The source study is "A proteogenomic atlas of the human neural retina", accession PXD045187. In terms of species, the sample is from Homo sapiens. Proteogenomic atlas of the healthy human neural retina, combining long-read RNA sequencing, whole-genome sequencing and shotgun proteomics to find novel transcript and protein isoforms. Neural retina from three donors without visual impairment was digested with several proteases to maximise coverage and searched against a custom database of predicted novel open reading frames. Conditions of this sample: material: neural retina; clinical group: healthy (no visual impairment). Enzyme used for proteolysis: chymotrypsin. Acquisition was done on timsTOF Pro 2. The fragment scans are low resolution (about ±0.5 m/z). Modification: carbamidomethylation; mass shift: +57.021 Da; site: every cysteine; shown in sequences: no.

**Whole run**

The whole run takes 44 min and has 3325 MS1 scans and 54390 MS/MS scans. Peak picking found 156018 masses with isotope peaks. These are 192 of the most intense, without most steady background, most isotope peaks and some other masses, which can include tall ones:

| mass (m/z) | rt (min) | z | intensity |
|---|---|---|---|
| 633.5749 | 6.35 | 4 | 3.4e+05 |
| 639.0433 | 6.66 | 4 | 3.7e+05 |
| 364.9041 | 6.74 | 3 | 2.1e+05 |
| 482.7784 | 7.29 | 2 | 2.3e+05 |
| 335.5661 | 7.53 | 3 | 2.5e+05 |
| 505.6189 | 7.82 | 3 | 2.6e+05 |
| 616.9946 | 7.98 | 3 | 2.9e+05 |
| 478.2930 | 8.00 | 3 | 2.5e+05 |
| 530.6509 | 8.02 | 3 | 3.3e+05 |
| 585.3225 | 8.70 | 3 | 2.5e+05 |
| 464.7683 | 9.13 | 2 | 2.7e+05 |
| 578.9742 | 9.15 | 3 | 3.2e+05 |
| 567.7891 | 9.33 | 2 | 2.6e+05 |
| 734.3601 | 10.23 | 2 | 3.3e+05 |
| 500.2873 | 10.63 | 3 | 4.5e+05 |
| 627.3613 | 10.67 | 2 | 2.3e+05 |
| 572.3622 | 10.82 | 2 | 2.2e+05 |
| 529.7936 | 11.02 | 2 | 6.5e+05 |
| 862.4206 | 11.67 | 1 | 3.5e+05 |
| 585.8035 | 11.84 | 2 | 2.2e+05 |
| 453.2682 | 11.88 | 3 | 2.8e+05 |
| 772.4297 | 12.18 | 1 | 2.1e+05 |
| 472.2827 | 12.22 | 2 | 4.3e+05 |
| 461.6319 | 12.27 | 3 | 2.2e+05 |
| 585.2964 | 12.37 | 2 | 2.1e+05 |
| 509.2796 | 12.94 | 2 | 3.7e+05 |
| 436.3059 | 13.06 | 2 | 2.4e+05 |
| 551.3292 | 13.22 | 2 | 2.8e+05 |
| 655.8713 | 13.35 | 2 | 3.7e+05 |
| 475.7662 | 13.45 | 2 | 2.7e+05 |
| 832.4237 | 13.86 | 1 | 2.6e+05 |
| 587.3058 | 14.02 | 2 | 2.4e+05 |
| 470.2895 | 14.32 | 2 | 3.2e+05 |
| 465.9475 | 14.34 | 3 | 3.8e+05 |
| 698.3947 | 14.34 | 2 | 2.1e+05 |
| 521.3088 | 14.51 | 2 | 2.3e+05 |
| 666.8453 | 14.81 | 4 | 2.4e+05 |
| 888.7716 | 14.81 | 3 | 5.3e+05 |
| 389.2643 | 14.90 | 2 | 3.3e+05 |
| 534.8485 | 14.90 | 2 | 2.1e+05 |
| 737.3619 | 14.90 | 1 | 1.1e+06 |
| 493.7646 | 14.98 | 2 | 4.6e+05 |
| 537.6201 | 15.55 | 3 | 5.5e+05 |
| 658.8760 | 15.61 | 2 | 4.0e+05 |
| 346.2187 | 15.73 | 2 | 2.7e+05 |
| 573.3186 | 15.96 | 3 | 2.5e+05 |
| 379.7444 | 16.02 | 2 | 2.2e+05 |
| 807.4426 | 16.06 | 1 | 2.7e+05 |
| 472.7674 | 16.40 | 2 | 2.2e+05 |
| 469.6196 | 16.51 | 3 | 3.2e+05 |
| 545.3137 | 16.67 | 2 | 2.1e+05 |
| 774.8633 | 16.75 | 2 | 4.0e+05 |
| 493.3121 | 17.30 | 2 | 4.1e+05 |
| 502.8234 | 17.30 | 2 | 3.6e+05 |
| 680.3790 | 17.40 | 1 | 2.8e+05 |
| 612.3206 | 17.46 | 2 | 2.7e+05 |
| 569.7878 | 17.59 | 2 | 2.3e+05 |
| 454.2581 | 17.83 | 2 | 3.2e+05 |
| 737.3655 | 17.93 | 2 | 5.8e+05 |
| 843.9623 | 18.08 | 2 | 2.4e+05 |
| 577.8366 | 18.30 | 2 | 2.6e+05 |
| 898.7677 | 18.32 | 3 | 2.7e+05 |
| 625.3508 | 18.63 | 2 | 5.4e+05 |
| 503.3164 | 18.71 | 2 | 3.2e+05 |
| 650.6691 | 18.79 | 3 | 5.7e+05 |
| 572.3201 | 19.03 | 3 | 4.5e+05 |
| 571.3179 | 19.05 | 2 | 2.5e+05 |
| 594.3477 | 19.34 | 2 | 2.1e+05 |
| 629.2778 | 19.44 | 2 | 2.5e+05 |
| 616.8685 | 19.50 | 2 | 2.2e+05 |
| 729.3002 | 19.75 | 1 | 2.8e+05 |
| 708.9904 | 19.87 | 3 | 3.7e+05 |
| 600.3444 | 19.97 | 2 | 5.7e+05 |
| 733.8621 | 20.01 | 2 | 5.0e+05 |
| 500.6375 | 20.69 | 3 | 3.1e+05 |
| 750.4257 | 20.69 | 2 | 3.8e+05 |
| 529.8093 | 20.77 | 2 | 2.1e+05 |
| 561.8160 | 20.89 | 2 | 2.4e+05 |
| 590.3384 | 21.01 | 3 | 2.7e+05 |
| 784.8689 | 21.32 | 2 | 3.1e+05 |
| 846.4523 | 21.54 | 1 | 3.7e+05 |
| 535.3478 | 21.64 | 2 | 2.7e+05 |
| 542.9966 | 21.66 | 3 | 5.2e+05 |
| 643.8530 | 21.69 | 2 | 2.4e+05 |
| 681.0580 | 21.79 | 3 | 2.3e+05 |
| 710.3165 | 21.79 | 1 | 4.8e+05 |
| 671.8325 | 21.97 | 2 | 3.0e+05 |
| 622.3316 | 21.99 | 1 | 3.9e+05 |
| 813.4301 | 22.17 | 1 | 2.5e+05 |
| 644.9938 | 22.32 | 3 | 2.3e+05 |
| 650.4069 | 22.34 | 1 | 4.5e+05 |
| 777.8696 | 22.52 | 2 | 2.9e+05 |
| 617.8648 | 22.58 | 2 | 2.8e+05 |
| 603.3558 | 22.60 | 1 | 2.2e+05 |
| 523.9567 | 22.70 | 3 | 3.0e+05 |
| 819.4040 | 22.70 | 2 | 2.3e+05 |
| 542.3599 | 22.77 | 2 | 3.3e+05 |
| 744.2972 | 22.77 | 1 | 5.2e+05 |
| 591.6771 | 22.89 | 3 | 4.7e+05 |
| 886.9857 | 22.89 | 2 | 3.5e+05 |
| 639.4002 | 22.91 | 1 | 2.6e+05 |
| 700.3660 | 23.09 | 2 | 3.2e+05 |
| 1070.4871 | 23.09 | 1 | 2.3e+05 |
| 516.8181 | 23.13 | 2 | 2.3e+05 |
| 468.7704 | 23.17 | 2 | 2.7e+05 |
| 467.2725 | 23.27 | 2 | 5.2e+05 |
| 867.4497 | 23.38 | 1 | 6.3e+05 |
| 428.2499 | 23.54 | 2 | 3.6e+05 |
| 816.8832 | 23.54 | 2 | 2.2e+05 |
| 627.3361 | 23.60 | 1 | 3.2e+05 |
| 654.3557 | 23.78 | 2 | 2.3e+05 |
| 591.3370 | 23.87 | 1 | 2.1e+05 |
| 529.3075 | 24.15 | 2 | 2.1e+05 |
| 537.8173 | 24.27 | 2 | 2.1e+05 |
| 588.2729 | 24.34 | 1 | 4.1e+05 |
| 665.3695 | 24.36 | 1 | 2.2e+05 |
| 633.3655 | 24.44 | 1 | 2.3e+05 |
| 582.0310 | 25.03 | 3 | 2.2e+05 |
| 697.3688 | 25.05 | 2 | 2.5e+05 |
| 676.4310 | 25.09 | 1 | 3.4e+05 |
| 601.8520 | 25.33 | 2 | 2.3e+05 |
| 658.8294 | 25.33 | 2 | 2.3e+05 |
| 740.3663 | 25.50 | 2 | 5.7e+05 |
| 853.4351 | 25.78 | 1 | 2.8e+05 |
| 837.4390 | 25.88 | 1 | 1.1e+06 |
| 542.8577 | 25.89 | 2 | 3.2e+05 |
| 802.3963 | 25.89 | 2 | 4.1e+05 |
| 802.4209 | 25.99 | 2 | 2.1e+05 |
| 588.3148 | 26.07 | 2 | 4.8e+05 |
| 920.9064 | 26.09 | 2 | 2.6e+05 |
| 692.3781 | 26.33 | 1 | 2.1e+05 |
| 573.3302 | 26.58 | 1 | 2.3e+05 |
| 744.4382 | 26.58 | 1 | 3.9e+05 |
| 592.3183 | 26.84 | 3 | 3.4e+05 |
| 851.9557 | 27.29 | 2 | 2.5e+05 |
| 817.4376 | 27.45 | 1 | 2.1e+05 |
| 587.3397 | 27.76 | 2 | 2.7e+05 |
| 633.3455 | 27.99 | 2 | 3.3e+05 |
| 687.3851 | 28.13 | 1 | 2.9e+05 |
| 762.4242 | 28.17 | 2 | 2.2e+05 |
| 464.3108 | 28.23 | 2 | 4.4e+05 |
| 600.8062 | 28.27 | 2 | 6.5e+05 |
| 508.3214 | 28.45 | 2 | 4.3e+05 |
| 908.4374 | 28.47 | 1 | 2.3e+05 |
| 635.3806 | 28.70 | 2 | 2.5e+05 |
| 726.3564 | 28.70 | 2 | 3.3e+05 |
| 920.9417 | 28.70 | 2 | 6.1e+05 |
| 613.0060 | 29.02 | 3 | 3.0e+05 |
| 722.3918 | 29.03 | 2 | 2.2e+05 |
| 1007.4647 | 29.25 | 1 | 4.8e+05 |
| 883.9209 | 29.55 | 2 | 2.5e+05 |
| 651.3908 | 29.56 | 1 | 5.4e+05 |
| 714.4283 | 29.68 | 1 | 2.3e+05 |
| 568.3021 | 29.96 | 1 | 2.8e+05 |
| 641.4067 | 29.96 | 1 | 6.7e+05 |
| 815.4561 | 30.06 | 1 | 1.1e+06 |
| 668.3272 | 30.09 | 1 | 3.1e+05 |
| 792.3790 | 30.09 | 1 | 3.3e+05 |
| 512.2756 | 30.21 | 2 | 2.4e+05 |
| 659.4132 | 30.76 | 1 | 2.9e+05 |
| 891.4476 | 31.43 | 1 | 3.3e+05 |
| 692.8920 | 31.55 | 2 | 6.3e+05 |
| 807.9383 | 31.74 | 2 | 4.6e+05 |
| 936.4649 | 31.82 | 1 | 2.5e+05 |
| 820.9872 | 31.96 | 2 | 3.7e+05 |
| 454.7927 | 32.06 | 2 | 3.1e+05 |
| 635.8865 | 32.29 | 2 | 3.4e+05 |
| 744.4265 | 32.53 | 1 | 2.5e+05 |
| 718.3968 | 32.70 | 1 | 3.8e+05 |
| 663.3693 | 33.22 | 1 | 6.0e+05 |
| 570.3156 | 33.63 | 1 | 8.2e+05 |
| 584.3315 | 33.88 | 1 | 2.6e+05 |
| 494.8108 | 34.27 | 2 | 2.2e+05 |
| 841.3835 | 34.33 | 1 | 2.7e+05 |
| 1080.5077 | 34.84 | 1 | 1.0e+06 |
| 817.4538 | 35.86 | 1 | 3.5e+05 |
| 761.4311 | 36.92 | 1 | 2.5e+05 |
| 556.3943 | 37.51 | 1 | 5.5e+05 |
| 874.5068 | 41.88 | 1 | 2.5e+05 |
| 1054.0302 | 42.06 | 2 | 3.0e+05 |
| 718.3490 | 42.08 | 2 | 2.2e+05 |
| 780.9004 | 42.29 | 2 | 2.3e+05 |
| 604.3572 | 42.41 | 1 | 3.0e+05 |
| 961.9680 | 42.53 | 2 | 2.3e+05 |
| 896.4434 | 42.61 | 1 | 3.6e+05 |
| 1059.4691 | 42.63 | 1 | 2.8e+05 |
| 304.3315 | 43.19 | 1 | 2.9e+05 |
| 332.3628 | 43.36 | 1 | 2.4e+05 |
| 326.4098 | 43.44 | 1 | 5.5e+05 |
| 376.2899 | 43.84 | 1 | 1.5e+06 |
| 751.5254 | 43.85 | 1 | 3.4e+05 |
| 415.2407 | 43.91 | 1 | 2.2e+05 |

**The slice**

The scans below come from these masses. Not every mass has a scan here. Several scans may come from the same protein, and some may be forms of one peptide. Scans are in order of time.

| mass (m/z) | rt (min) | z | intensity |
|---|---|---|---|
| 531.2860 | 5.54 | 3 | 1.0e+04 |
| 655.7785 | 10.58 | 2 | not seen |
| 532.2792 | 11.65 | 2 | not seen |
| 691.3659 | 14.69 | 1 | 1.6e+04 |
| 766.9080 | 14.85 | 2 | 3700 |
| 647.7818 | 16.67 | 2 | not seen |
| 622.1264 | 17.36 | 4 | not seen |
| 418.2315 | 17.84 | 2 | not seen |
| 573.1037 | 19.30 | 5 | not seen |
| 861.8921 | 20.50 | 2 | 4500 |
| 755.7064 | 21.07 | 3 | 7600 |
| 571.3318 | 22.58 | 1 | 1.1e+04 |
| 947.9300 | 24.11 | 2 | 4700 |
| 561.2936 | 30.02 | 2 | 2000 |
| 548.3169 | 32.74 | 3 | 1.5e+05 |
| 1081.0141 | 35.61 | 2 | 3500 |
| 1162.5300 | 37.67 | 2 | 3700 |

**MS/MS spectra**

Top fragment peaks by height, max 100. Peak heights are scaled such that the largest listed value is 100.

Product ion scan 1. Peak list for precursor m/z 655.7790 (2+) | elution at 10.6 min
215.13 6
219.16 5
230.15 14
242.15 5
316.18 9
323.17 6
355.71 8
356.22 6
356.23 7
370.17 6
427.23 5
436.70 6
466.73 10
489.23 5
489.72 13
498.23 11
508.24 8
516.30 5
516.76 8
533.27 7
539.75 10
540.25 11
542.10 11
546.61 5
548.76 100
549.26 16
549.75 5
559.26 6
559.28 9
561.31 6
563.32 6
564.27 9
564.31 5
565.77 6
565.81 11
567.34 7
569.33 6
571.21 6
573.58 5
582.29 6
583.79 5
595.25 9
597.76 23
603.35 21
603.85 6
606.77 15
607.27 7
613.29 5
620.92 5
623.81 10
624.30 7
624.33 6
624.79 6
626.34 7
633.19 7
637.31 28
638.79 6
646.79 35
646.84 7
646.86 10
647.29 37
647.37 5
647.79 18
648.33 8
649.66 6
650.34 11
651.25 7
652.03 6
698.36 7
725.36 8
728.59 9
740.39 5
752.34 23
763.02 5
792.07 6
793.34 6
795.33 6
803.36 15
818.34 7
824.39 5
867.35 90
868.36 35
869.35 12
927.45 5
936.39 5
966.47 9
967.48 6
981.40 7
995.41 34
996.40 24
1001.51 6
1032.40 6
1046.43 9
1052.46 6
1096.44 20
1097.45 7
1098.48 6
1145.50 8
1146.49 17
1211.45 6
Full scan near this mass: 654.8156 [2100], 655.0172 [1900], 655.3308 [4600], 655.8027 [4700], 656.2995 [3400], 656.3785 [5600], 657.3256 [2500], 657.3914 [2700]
Proposed sequence: VDTQDDDRSIM(+15.99), 99%
Protein: Microtubule-associated protein 2 (MAP2, P11137)
Matched peaks: b2 (215.13), b3 (316.18), b4-NH3 (427.23), y8^2 (498.23), b9^2 (516.76), y9-H2O^2 (539.75), y9^2 (548.76), b5 (559.28), y5 (637.31), p-H2O^2 (646.79), y6 (752.34), y7 (867.35), y7 isotope (868.36), b8-H2O (927.45), y8 (995.41), y8 isotope (996.40), b9 (1032.40), y9 (1096.44), y9 isotope (1097.45), b10 (1145.50), y10 (1211.45)

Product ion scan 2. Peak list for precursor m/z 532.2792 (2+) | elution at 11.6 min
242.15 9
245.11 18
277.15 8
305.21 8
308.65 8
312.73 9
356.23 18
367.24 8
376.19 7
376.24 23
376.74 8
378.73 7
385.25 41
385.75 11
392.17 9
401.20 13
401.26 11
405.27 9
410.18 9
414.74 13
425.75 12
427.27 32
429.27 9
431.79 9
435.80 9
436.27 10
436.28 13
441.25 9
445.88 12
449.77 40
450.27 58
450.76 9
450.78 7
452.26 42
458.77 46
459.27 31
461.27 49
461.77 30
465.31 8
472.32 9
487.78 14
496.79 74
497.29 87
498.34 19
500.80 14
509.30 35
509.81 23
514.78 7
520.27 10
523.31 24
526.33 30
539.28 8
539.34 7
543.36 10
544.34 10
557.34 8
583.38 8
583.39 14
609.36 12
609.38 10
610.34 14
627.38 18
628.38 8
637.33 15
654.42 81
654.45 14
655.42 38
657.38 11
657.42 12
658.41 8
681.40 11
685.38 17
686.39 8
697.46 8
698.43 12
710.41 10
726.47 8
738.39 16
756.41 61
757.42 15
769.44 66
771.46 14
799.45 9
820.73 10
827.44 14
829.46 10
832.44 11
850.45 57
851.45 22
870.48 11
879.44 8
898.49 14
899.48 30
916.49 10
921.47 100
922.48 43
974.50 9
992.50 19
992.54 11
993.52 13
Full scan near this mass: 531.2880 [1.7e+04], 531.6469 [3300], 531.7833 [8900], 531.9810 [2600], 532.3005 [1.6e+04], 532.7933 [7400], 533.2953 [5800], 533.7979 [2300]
Proposed sequence: AAAGRVKDEF, 99%
Protein: Microtubule-associated protein 2 (MAP2, P11137)
Matched peaks: y2-H2O (277.15), b8^2 (385.25), y3-H2O (392.17), y3 (410.18), y7^2 (425.75), b5 (427.27), b9^2 (449.77), y8^2 (461.27), y9^2 (496.79), b6-NH3 (509.30), y4-H2O (520.27), p-H2O^2 (523.31), b6 (526.33), y5 (637.33), b7 (654.42), b8 (769.44), y7-H2O (832.44), y7 (850.45), y7 isotope (851.45), b9 (898.49), y8 (921.47), y8 isotope (922.48), y9-H2O (974.50), y9 (992.50)

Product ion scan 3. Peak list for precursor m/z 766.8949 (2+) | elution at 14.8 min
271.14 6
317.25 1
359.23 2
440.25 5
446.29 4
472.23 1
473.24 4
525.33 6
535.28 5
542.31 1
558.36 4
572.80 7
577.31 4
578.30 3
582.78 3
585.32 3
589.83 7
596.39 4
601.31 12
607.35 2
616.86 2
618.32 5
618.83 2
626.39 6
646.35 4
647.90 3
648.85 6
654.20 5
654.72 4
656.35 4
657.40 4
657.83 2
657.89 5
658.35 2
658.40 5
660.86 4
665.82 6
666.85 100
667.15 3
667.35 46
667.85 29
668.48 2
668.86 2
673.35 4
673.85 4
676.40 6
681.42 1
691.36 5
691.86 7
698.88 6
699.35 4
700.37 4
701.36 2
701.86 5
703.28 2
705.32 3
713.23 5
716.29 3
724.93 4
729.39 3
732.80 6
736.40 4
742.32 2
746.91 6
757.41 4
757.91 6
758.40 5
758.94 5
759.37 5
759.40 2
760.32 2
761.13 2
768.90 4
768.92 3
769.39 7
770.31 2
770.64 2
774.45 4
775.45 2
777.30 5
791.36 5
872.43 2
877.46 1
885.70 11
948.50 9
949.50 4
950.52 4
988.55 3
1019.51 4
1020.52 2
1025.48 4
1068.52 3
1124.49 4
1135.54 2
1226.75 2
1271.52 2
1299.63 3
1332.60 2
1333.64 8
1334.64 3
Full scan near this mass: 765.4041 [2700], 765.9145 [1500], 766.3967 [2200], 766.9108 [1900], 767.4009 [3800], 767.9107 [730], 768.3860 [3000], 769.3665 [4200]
Proposed sequence: SIPTDASSEKAEKGL, 99%
Protein: Microtubule-associated protein 2 (MAP2, P11137)
Matched peaks: y3 (317.25), y4 (446.29), b6 (585.32), y13^2 (666.85), y7-NH3 (757.41), y7 (774.45), y7 isotope (775.45), y9 (948.50), y9 isotope (949.50), y10 (1019.51), y10 isotope (1020.52)

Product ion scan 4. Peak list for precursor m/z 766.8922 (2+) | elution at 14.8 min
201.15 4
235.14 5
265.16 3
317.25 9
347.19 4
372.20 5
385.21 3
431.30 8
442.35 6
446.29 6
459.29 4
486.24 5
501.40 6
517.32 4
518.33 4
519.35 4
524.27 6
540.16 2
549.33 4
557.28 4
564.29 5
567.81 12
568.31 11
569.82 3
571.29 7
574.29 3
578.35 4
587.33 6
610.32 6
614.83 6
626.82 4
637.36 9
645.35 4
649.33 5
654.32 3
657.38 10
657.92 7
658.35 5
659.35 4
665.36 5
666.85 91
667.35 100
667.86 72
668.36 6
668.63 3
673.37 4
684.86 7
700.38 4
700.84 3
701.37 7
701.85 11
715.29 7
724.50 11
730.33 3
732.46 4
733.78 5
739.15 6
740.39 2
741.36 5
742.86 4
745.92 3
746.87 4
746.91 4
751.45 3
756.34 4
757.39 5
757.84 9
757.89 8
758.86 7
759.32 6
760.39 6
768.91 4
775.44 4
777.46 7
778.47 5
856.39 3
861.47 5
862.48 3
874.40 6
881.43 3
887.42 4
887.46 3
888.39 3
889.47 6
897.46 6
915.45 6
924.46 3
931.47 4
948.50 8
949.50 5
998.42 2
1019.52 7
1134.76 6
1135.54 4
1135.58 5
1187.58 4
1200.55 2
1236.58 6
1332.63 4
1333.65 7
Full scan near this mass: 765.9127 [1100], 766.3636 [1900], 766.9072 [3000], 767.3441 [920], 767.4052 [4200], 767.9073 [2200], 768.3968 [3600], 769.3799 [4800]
Same precursor as scan 3 and at about the same time. Recurring here: scan 3's y3, y4, y9, y10 and y13^2.
Proposed sequence: SIPTDASSEKAEKGL, 99%
Protein: Microtubule-associated protein 2 (MAP2, P11137)
Matched peaks: b2 (201.15), y3 (317.25), y4 (446.29), a5 (486.24), y5 (517.32), a6 (557.28), y11^2 (567.81), y6 (645.35), b7-H2O (654.32), y13^2 (666.85), b8-H2O (741.36), y7-H2O (756.34), y7-NH3 (757.39), p-H2O^2 (757.84), b8 (759.32), y8 (861.47), y8 isotope (862.48), y9-NH3 (931.47), y9 (948.50), y9 isotope (949.50), b10-H2O (998.42), y10 (1019.52), y13 (1332.63)

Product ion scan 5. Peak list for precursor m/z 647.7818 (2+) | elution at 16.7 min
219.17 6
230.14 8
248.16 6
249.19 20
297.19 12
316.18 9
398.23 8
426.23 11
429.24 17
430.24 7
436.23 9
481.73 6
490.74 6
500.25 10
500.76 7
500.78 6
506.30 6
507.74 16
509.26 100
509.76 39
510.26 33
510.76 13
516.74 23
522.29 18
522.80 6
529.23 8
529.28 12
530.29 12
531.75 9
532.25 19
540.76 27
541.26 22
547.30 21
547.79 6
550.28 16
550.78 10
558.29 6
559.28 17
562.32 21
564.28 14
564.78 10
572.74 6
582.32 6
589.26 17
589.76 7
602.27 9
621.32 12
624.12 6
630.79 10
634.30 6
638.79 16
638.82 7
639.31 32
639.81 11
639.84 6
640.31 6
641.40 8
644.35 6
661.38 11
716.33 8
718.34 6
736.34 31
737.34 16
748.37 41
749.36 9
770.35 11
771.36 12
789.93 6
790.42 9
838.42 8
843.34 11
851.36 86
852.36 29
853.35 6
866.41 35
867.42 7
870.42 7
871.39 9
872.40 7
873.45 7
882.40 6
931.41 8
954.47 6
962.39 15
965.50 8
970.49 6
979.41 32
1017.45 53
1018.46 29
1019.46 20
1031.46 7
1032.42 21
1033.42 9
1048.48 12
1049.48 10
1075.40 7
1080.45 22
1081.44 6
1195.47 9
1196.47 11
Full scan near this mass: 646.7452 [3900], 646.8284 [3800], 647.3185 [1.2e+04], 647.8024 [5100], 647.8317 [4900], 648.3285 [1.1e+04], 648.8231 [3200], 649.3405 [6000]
Compared with scan 1, this peptide measures about 15.99 Da lighter. Recurring here: scan 1's b3, b5 and b9. Moved by the same mass: scan 1's y5 to 621.32, y6 to 736.34, y7 to 851.36, y8 to 979.41, y9 to 1080.45.
Proposed sequence: VDTQDDDRSIM, 99%
Protein: Microtubule-associated protein 2 (MAP2, P11137)
Matched peaks: b3 (316.18), b4-H2O (426.23), y4 (506.30), y9^2 (540.76), b5-H2O (541.26), b5 (559.28), y5 (621.32), p-H2O^2 (638.79), y6-H2O (718.34), y6 (736.34), y6 isotope (737.34), b7-H2O (771.36), y7 (851.36), y7 isotope (852.36), y8-NH3 (962.39), y8 (979.41), b9 (1032.42), b9 isotope (1033.42), y9 (1080.45), y9 isotope (1081.44), y10 (1195.47)

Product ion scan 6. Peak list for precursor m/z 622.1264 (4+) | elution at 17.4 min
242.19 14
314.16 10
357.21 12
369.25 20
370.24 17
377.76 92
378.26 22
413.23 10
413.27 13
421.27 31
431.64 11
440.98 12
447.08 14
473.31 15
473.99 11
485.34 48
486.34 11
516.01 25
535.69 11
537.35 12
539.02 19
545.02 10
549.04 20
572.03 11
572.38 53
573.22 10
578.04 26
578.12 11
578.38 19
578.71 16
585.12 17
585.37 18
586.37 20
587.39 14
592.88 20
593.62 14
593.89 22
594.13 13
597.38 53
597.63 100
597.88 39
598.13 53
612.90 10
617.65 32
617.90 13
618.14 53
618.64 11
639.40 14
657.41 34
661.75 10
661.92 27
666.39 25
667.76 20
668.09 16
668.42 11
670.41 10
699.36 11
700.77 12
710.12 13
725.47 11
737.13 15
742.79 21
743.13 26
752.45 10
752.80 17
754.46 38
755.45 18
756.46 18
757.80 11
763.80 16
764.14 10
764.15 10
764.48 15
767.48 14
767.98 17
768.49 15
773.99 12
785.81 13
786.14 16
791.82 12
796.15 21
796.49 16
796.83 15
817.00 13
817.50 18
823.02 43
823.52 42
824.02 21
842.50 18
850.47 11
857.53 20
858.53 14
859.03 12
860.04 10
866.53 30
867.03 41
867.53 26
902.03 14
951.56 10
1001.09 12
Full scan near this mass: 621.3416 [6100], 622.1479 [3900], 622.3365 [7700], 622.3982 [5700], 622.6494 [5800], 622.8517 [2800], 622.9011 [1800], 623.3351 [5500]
Proposed sequence: VPSEKKVAIIRTPPKSPATPKQL, 99%
Protein: Microtubule-associated protein 2 (MAP2, P11137)
Matched peaks: y7^2 (377.76), b4 (413.27), y8^2 (421.27), y4 (485.34), y4 isotope (486.34), y5 (586.37), p-H2O^4 (617.65), y6 (657.41), y7 (754.46), y7 isotope (755.45), y14^2 (767.48), b7 (768.49), b15^2 (823.02), b16^2 (866.53), b19^2 (1001.09)

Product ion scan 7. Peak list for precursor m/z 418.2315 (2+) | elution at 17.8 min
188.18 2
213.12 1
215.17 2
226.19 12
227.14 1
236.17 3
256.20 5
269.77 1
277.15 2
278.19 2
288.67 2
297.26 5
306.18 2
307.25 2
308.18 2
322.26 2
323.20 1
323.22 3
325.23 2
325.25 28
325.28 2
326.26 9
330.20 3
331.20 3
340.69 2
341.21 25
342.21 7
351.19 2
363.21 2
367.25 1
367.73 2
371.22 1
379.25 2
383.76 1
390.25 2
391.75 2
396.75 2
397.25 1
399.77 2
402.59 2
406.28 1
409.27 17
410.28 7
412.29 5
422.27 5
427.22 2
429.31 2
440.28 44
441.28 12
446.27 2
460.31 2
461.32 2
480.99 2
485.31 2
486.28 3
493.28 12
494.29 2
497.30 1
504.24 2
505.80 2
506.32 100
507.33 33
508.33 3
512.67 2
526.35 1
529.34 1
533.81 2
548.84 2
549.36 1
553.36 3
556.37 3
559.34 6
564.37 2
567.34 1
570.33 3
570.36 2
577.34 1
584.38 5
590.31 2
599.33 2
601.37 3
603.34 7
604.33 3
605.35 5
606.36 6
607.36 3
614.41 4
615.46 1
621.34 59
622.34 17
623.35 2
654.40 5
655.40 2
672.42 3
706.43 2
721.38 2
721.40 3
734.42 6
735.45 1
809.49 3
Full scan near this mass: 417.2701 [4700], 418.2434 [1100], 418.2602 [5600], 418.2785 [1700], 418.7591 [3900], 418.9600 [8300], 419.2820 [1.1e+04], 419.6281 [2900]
Proposed sequence: TIDPKVY, 95%
Protein: Microtubule-associated protein 2 (MAP2, P11137)
Matched peaks: b2 (215.17), b3 (330.20), b4 (427.22), y4 (506.32), y4 isotope (507.33), y5-H2O (603.34), y5 (621.34), y5 isotope (622.34), b6 (654.40), b6 isotope (655.40), y6 (734.42), y6 isotope (735.45)

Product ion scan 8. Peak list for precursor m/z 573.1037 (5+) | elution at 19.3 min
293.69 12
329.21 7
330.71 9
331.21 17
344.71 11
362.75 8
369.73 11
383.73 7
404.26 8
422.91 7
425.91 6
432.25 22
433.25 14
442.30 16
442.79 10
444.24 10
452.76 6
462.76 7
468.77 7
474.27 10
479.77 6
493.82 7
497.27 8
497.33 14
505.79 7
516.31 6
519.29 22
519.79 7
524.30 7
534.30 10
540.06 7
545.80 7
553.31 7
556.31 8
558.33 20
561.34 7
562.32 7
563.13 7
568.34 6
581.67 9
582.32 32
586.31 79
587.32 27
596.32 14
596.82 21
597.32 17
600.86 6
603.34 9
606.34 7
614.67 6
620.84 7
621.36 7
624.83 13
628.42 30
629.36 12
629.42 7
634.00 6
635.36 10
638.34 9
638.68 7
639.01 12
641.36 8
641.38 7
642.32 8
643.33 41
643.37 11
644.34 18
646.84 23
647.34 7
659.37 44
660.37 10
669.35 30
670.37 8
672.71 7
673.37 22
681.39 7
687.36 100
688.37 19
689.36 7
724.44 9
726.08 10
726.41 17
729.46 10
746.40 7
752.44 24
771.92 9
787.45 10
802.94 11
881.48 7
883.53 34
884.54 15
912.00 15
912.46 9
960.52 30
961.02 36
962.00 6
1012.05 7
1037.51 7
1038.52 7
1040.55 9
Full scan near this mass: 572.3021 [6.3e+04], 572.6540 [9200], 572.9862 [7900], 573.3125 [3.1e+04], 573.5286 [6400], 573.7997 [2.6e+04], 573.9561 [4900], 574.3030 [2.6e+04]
Proposed sequence: SSRTPGTPGTPSYPRTPHTPGTPKSAIL, 90%
Protein: Microtubule-associated protein 2 (MAP2, P11137)
Matched peaks: b6^2 (293.69), b3 (331.21), a4 (404.26), b4 (432.25), y9^2 (442.30), a6 (558.33), y11^2 (561.34), b6-H2O (568.34), b6 (586.31), b6 isotope (587.32), y6 (628.42), y6 isotope (629.36), a7 (659.37), b7-H2O (669.35), b7 (687.36), b7 isotope (688.37), y7 (729.46), b15^2 (771.92), y9 (883.53), y9 isotope (884.54), y17^2 (912.00), y18^2 (961.02)

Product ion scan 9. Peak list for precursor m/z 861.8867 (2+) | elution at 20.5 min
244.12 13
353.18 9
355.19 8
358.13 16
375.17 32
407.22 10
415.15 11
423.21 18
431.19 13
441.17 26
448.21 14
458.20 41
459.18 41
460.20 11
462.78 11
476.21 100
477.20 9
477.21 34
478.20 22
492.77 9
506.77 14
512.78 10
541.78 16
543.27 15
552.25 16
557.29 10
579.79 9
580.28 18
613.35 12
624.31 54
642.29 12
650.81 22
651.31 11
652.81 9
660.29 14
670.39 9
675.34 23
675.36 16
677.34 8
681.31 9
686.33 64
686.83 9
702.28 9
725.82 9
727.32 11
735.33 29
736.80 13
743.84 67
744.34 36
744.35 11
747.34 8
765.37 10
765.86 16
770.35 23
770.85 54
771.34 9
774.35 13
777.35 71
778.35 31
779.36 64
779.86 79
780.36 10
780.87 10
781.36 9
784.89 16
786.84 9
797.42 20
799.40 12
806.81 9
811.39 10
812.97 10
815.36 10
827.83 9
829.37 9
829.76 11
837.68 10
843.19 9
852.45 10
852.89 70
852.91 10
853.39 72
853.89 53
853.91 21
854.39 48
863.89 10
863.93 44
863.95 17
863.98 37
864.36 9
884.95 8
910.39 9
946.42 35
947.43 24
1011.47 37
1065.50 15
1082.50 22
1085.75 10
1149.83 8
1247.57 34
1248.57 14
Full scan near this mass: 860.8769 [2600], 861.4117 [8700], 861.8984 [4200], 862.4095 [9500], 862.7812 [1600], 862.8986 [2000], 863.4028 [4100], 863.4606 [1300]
Proposed sequence: QDMTPSSKAPQEADAF, 99%
Protein: Microtubule-associated protein 2 (MAP2, P11137)
Matched peaks: b2 (244.12), b3-NH3 (358.13), b3 (375.17), y4 (423.21), a4 (448.21), b4-H2O (458.20), b4 (476.21), b4 isotope (477.20), y5 (552.25), y12^2 (624.31), b6-H2O (642.29), b6 (660.29), b13^2 (686.33), b14^2 (743.84), b7 (747.34), y7 (777.35), y7 isotope (778.35), b15^2 (779.36), p-H2O^2 (852.89), b9 (946.42), b9 isotope (947.43), y12 (1247.57), y12 isotope (1248.57)

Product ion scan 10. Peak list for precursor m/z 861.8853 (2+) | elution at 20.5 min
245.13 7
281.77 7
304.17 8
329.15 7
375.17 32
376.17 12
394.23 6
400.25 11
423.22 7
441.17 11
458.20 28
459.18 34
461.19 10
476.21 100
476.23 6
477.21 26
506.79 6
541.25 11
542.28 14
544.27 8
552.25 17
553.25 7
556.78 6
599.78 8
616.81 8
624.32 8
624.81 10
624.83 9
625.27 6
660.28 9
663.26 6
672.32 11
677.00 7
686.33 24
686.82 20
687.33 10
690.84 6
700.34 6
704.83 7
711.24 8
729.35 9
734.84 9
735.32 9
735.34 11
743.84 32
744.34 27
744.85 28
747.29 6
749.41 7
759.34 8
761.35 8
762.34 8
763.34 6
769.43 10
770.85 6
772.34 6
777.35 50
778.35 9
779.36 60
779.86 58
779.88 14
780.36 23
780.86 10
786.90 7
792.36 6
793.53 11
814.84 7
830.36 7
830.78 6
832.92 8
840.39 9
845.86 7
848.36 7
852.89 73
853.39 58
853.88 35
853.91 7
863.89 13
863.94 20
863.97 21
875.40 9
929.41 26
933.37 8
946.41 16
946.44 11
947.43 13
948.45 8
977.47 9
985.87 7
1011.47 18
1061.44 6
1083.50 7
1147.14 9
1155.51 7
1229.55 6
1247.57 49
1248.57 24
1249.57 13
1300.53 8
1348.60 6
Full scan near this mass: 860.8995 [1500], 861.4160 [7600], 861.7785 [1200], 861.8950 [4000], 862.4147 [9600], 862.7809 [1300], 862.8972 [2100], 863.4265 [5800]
The same precursor as scan 9 and at about the same time. Shared peaks include that scan's b13^2, b14^2, b15^2, y4, y5, y7, y12 and y12^2.
Proposed sequence: QDMTPSSKAPQEADAF, 99%
Protein: Microtubule-associated protein 2 (MAP2, P11137)
Matched peaks: b3 (375.17), y4 (423.22), b4-H2O (458.20), b4-NH3 (459.18), b4 (476.21), y5 (552.25), y5 isotope (553.25), y12^2 (624.32), b6 (660.28), y6-NH3 (663.26), b13^2 (686.33), b7-H2O (729.35), b14^2 (743.84), b7 (747.29), y7-H2O (759.34), y7 (777.35), y7 isotope (778.35), b15^2 (779.36), y8-H2O (830.36), y8 (848.36), p-H2O^2 (852.89), b8 (875.40), b9-NH3 (929.41), b9 (946.41), y12-H2O (1229.55), y12 (1247.57), y12 isotope (1248.57), b12 (1300.53), y13 (1348.60)

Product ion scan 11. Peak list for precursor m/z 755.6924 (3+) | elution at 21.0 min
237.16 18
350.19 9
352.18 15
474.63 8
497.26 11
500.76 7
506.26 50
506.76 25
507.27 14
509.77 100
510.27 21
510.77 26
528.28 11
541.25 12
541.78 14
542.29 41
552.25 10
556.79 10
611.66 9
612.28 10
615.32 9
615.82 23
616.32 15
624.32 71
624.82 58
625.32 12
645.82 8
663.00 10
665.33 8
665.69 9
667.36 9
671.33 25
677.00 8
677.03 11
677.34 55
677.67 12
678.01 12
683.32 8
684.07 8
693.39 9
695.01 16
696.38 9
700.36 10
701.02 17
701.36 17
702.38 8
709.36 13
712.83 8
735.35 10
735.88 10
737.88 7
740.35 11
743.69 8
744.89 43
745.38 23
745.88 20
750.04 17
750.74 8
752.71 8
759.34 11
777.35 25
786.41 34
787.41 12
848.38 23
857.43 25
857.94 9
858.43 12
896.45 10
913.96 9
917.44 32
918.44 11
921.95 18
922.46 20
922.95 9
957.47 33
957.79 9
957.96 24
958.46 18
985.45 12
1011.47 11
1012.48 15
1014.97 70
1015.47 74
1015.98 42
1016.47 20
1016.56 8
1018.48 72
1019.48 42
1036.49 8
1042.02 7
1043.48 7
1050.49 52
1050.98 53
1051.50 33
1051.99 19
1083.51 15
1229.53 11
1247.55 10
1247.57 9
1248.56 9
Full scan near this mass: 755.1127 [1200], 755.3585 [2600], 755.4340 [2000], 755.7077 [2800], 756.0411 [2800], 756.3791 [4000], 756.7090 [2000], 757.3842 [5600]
Compared with scan 9, this peptide measures about 542.30 Da heavier. Shared peaks include that scan's y5, y7, y12 and y12^2. Moved by the same mass, divided by the ion's charge: that scan's b2 to 786.41 (b7 here), b3 to 917.44 (b8 here), b4 to 1018.48 (b9 here), b13^2 to 957.47 (b18^2 here), b14^2 to 1015.47 (b19^2 here).
Proposed sequence: KLEATQDMTPSSKAPQEADAF, 99%
Protein: Microtubule-associated protein 2 (MAP2, P11137)
Matched peaks: y2 (237.16), y3 (352.18), b9-H2O^2 (500.76), b9^2 (509.77), y5 (552.25), y12^2 (624.32), b6 (671.33), b19^3 (677.34), b13^2 (709.36), y14^2 (740.35), b14^2 (744.89), p-H2O^3 (750.04), y7-H2O (759.34), y7 (777.35), b7 (786.41), b7 isotope (787.41), y8 (848.38), b16^2 (857.43), b8 (917.44), b8 isotope (918.44), b17^2 (921.95), b18^2 (957.47), y19^2 (1012.48), b19^2 (1015.47), b9 (1018.48), b9 isotope (1019.48), b20^2 (1050.98), y12 (1247.55)

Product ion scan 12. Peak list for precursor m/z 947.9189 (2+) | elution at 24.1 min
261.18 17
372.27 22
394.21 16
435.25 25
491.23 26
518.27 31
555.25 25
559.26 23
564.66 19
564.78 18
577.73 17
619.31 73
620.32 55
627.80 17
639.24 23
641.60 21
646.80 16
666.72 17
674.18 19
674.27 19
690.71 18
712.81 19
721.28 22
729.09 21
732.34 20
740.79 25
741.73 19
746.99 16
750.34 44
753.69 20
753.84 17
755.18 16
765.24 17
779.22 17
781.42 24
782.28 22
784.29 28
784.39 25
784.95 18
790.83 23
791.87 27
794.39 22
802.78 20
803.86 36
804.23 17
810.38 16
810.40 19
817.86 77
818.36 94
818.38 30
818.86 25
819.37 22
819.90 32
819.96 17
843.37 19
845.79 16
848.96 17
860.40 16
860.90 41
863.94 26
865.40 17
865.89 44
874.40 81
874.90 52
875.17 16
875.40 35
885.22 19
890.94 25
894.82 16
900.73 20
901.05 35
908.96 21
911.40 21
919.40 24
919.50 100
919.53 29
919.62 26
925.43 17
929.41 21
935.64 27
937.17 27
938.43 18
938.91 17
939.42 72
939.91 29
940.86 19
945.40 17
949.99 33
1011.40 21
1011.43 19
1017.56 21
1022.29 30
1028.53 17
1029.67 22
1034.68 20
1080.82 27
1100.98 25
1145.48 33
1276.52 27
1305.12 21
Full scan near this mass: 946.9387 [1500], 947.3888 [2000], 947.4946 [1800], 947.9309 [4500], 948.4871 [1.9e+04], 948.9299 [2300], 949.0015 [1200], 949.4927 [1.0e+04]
Proposed sequence: VDTQDDDRSIMTEQLE, 99%
Protein: Microtubule-associated protein 2 (MAP2, P11137)
Matched peaks: y2 (261.18), y4 (518.27), b5 (559.26), y5 (619.31), b6 (674.27), y6-H2O (732.34), y6 (750.34), b14^2 (817.86), b15^2 (874.40), p-H2O^2 (938.91), b8 (945.40), b10 (1145.48), b11 (1276.52)

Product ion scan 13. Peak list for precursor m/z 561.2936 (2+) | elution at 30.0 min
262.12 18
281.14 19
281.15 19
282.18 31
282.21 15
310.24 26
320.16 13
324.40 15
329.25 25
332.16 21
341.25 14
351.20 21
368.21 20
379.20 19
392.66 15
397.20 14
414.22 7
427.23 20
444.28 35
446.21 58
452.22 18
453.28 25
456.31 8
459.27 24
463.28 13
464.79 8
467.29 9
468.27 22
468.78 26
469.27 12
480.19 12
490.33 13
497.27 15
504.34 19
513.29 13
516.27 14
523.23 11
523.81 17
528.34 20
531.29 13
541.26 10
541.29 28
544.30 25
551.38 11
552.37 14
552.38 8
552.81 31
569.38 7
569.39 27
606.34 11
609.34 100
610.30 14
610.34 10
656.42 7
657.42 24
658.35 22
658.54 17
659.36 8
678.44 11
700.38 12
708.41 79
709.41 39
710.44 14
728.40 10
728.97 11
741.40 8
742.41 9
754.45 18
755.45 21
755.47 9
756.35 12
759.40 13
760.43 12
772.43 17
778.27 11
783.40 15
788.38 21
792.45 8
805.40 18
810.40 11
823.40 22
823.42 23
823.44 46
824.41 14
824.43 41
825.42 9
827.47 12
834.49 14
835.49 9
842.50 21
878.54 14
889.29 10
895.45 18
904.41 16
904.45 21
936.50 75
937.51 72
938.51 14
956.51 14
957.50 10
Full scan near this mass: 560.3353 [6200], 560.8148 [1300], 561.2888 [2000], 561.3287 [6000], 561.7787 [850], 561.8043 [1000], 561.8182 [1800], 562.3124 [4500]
Proposed sequence: GQLDVKISDF, 99%
Protein: Microtubule-associated protein 2 (MAP2, P11137)
Matched peaks: y2 or b3-H2O (281.14), b3-NH3 (282.18), y3 (368.21), b4-NH3 (397.20), b4 (414.22), b5 (513.29), p-H2O^2 (552.37), y5 (609.34), y5 isotope (610.30), y6 (708.41), y6 isotope (709.41), b7 (754.45), y7 (823.44), y7 isotope (824.41), y8 (936.50), b9 (956.51), b9 isotope (957.50)

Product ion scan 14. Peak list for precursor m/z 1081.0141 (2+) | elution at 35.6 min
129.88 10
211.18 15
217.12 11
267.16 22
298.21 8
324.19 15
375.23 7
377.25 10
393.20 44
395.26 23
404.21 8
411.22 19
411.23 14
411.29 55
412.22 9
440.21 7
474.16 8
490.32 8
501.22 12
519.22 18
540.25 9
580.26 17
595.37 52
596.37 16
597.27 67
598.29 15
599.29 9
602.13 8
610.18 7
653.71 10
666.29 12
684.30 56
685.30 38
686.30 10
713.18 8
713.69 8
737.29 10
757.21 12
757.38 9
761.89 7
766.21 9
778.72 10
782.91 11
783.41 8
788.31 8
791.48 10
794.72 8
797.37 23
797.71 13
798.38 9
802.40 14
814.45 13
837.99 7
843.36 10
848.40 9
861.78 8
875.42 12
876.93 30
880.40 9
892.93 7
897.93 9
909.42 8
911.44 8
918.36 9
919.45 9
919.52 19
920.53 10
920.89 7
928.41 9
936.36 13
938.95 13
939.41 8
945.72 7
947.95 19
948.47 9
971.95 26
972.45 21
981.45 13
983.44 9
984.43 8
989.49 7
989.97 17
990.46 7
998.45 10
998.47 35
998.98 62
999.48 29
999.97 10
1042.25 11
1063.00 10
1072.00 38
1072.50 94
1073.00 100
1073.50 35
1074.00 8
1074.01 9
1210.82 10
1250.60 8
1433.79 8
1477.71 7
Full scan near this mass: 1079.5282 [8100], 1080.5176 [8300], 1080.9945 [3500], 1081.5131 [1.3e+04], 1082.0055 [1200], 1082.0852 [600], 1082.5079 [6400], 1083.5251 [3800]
Proposed sequence: TVPLPSPVQDSENLSGESGTF, 99%
Protein: Microtubule-associated protein 2 (MAP2, P11137)
Matched peaks: y2 (267.16), b3 (298.21), y3 (324.19), b4-H2O or y4-H2O (393.20), y4 or b4 (411.22), b5-H2O (490.32), y5 (540.25), b6 (595.37), b6 isotope (596.37), y6 (597.27), y6 isotope (598.29), y7-H2O (666.29), y7 (684.30), b8 (791.48), y8 (797.37), y9 (911.44), b9 (919.52), b9 isotope (920.53), p-H2O^2 (1072.50), p-NH3^2 (1073.00), b12 (1250.60), b14 (1477.71)

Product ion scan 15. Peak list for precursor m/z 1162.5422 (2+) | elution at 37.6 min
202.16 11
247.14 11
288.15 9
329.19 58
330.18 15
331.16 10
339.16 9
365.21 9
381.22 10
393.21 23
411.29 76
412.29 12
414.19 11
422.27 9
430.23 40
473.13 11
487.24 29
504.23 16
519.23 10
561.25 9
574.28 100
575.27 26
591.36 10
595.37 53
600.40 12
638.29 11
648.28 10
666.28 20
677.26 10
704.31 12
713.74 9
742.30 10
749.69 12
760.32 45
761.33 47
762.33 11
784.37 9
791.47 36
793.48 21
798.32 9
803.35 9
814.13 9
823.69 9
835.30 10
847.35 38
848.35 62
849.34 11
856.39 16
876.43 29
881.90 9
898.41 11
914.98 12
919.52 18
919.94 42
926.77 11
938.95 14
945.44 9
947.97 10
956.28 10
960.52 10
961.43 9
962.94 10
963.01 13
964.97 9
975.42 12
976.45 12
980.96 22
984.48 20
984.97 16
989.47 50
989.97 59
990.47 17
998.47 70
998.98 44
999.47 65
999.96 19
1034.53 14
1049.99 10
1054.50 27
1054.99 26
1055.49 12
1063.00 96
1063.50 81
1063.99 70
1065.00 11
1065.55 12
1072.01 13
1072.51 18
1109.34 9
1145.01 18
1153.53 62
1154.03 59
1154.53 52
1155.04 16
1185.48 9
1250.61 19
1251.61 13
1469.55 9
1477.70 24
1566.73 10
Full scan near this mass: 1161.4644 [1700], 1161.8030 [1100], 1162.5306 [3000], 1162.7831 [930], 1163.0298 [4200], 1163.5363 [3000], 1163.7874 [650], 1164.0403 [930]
Against scan 14, this peptide measures about 163.06 Da heavier. Shared peaks include that scan's b6, b8, b9, b12 and b14. Shifted by that mass: that scan's y2 to 430.23 (y3 here), y3 to 487.24 (y4 here), y6 to 760.32 (y7 here), y7 to 847.35 (y8 here), y8 to 960.52 (y9 here).
Proposed sequence: TVPLPSPVQDSENLSGESGTFY, 99%
Protein: Microtubule-associated protein 2 (MAP2, P11137)
Matched peaks: y2 (329.19), b4-H2O (393.21), b4 (411.29), b4 isotope (412.29), y3 (430.23), y4 (487.24), y5 (574.28), y5 isotope (575.27), b6 (595.37), y7-H2O (742.30), y7 (760.32), b8 (791.47), y8 (847.35), b9 (919.52), y9 (960.52), b10 (1034.53), p-H2O^2 (1153.53), b12 (1250.61), b12 isotope (1251.61), b14 (1477.70)

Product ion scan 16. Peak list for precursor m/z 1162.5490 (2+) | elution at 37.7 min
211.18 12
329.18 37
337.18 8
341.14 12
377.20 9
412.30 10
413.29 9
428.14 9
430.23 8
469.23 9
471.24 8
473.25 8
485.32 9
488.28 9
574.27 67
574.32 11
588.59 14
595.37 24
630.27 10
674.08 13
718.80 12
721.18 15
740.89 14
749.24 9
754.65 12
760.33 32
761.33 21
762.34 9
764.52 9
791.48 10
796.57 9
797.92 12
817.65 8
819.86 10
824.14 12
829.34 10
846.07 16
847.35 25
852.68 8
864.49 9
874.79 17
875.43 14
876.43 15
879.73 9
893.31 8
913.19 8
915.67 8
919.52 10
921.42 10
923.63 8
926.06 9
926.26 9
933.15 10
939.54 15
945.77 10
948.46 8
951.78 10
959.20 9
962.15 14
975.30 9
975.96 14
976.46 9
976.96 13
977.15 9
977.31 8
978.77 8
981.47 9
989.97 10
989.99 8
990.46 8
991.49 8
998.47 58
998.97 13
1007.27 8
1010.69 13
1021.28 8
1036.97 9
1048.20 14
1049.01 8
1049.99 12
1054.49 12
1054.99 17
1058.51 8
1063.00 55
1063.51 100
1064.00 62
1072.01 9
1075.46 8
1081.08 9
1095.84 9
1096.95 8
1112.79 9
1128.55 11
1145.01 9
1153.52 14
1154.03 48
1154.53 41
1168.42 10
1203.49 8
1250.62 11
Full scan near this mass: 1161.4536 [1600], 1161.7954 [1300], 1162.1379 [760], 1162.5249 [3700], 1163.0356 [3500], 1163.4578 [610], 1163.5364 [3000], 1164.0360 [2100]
The same precursor as scan 15 and at about the same time. Recurring here: scan 15's b8, b9, b12, y2, y3, y5, y7 and y8.
Proposed sequence: TVPLPSPVQDSENLSGESGTFY, 90%
Protein: Microtubule-associated protein 2 (MAP2, P11137)
Matched peaks: y2 (329.18), y3 (430.23), y4-H2O (469.23), y5 (574.27), b6 (595.37), y7 (760.33), b8 (791.48), y8-H2O (829.34), y8 (847.35), b9 (919.52), p-H2O^2 (1154.03), p-NH3^2 (1154.53), y11 (1203.49), b12 (1250.62)

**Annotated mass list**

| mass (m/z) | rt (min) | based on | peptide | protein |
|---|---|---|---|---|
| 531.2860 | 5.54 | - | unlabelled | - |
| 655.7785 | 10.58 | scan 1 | VDTQDDDRSIM(+15.99) | MAP2 |
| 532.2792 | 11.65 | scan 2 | AAAGRVKDEF | MAP2 |
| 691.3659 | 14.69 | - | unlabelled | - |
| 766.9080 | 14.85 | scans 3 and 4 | SIPTDASSEKAEKGL | MAP2 |
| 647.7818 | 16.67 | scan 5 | VDTQDDDRSIM | MAP2 |
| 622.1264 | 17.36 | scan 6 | VPSEKKVAIIRTPPKSPATPKQL | MAP2 |
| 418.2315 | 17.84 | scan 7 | TIDPKVY | MAP2 |
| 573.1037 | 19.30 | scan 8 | SSRTPGTPGTPSYPRTPHTPGTPKSAIL | MAP2 |
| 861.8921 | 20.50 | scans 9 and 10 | QDMTPSSKAPQEADAF | MAP2 |
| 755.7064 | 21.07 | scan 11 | KLEATQDMTPSSKAPQEADAF | MAP2 |
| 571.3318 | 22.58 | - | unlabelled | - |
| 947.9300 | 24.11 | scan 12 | VDTQDDDRSIMTEQLE | MAP2 |
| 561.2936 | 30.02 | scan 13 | GQLDVKISDF | MAP2 |
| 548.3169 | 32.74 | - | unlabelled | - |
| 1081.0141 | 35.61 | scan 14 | TVPLPSPVQDSENLSGESGTF | MAP2 |
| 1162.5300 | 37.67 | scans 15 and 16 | TVPLPSPVQDSENLSGESGTFY | MAP2 |

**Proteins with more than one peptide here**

- Scans 1, 2, 3, 4, 5, 6, 7, 8, 9, 10, 11, 12, 13, 14, 15 and 16: 12 peptides of Microtubule-associated protein 2 (MAP2, P11137). These scans cover residues 661-667, 876-897, 920-929, 1005-1019, 1044-1053, 1071-1091, 1390-1405 and 1610-1660 of its 1827 residues.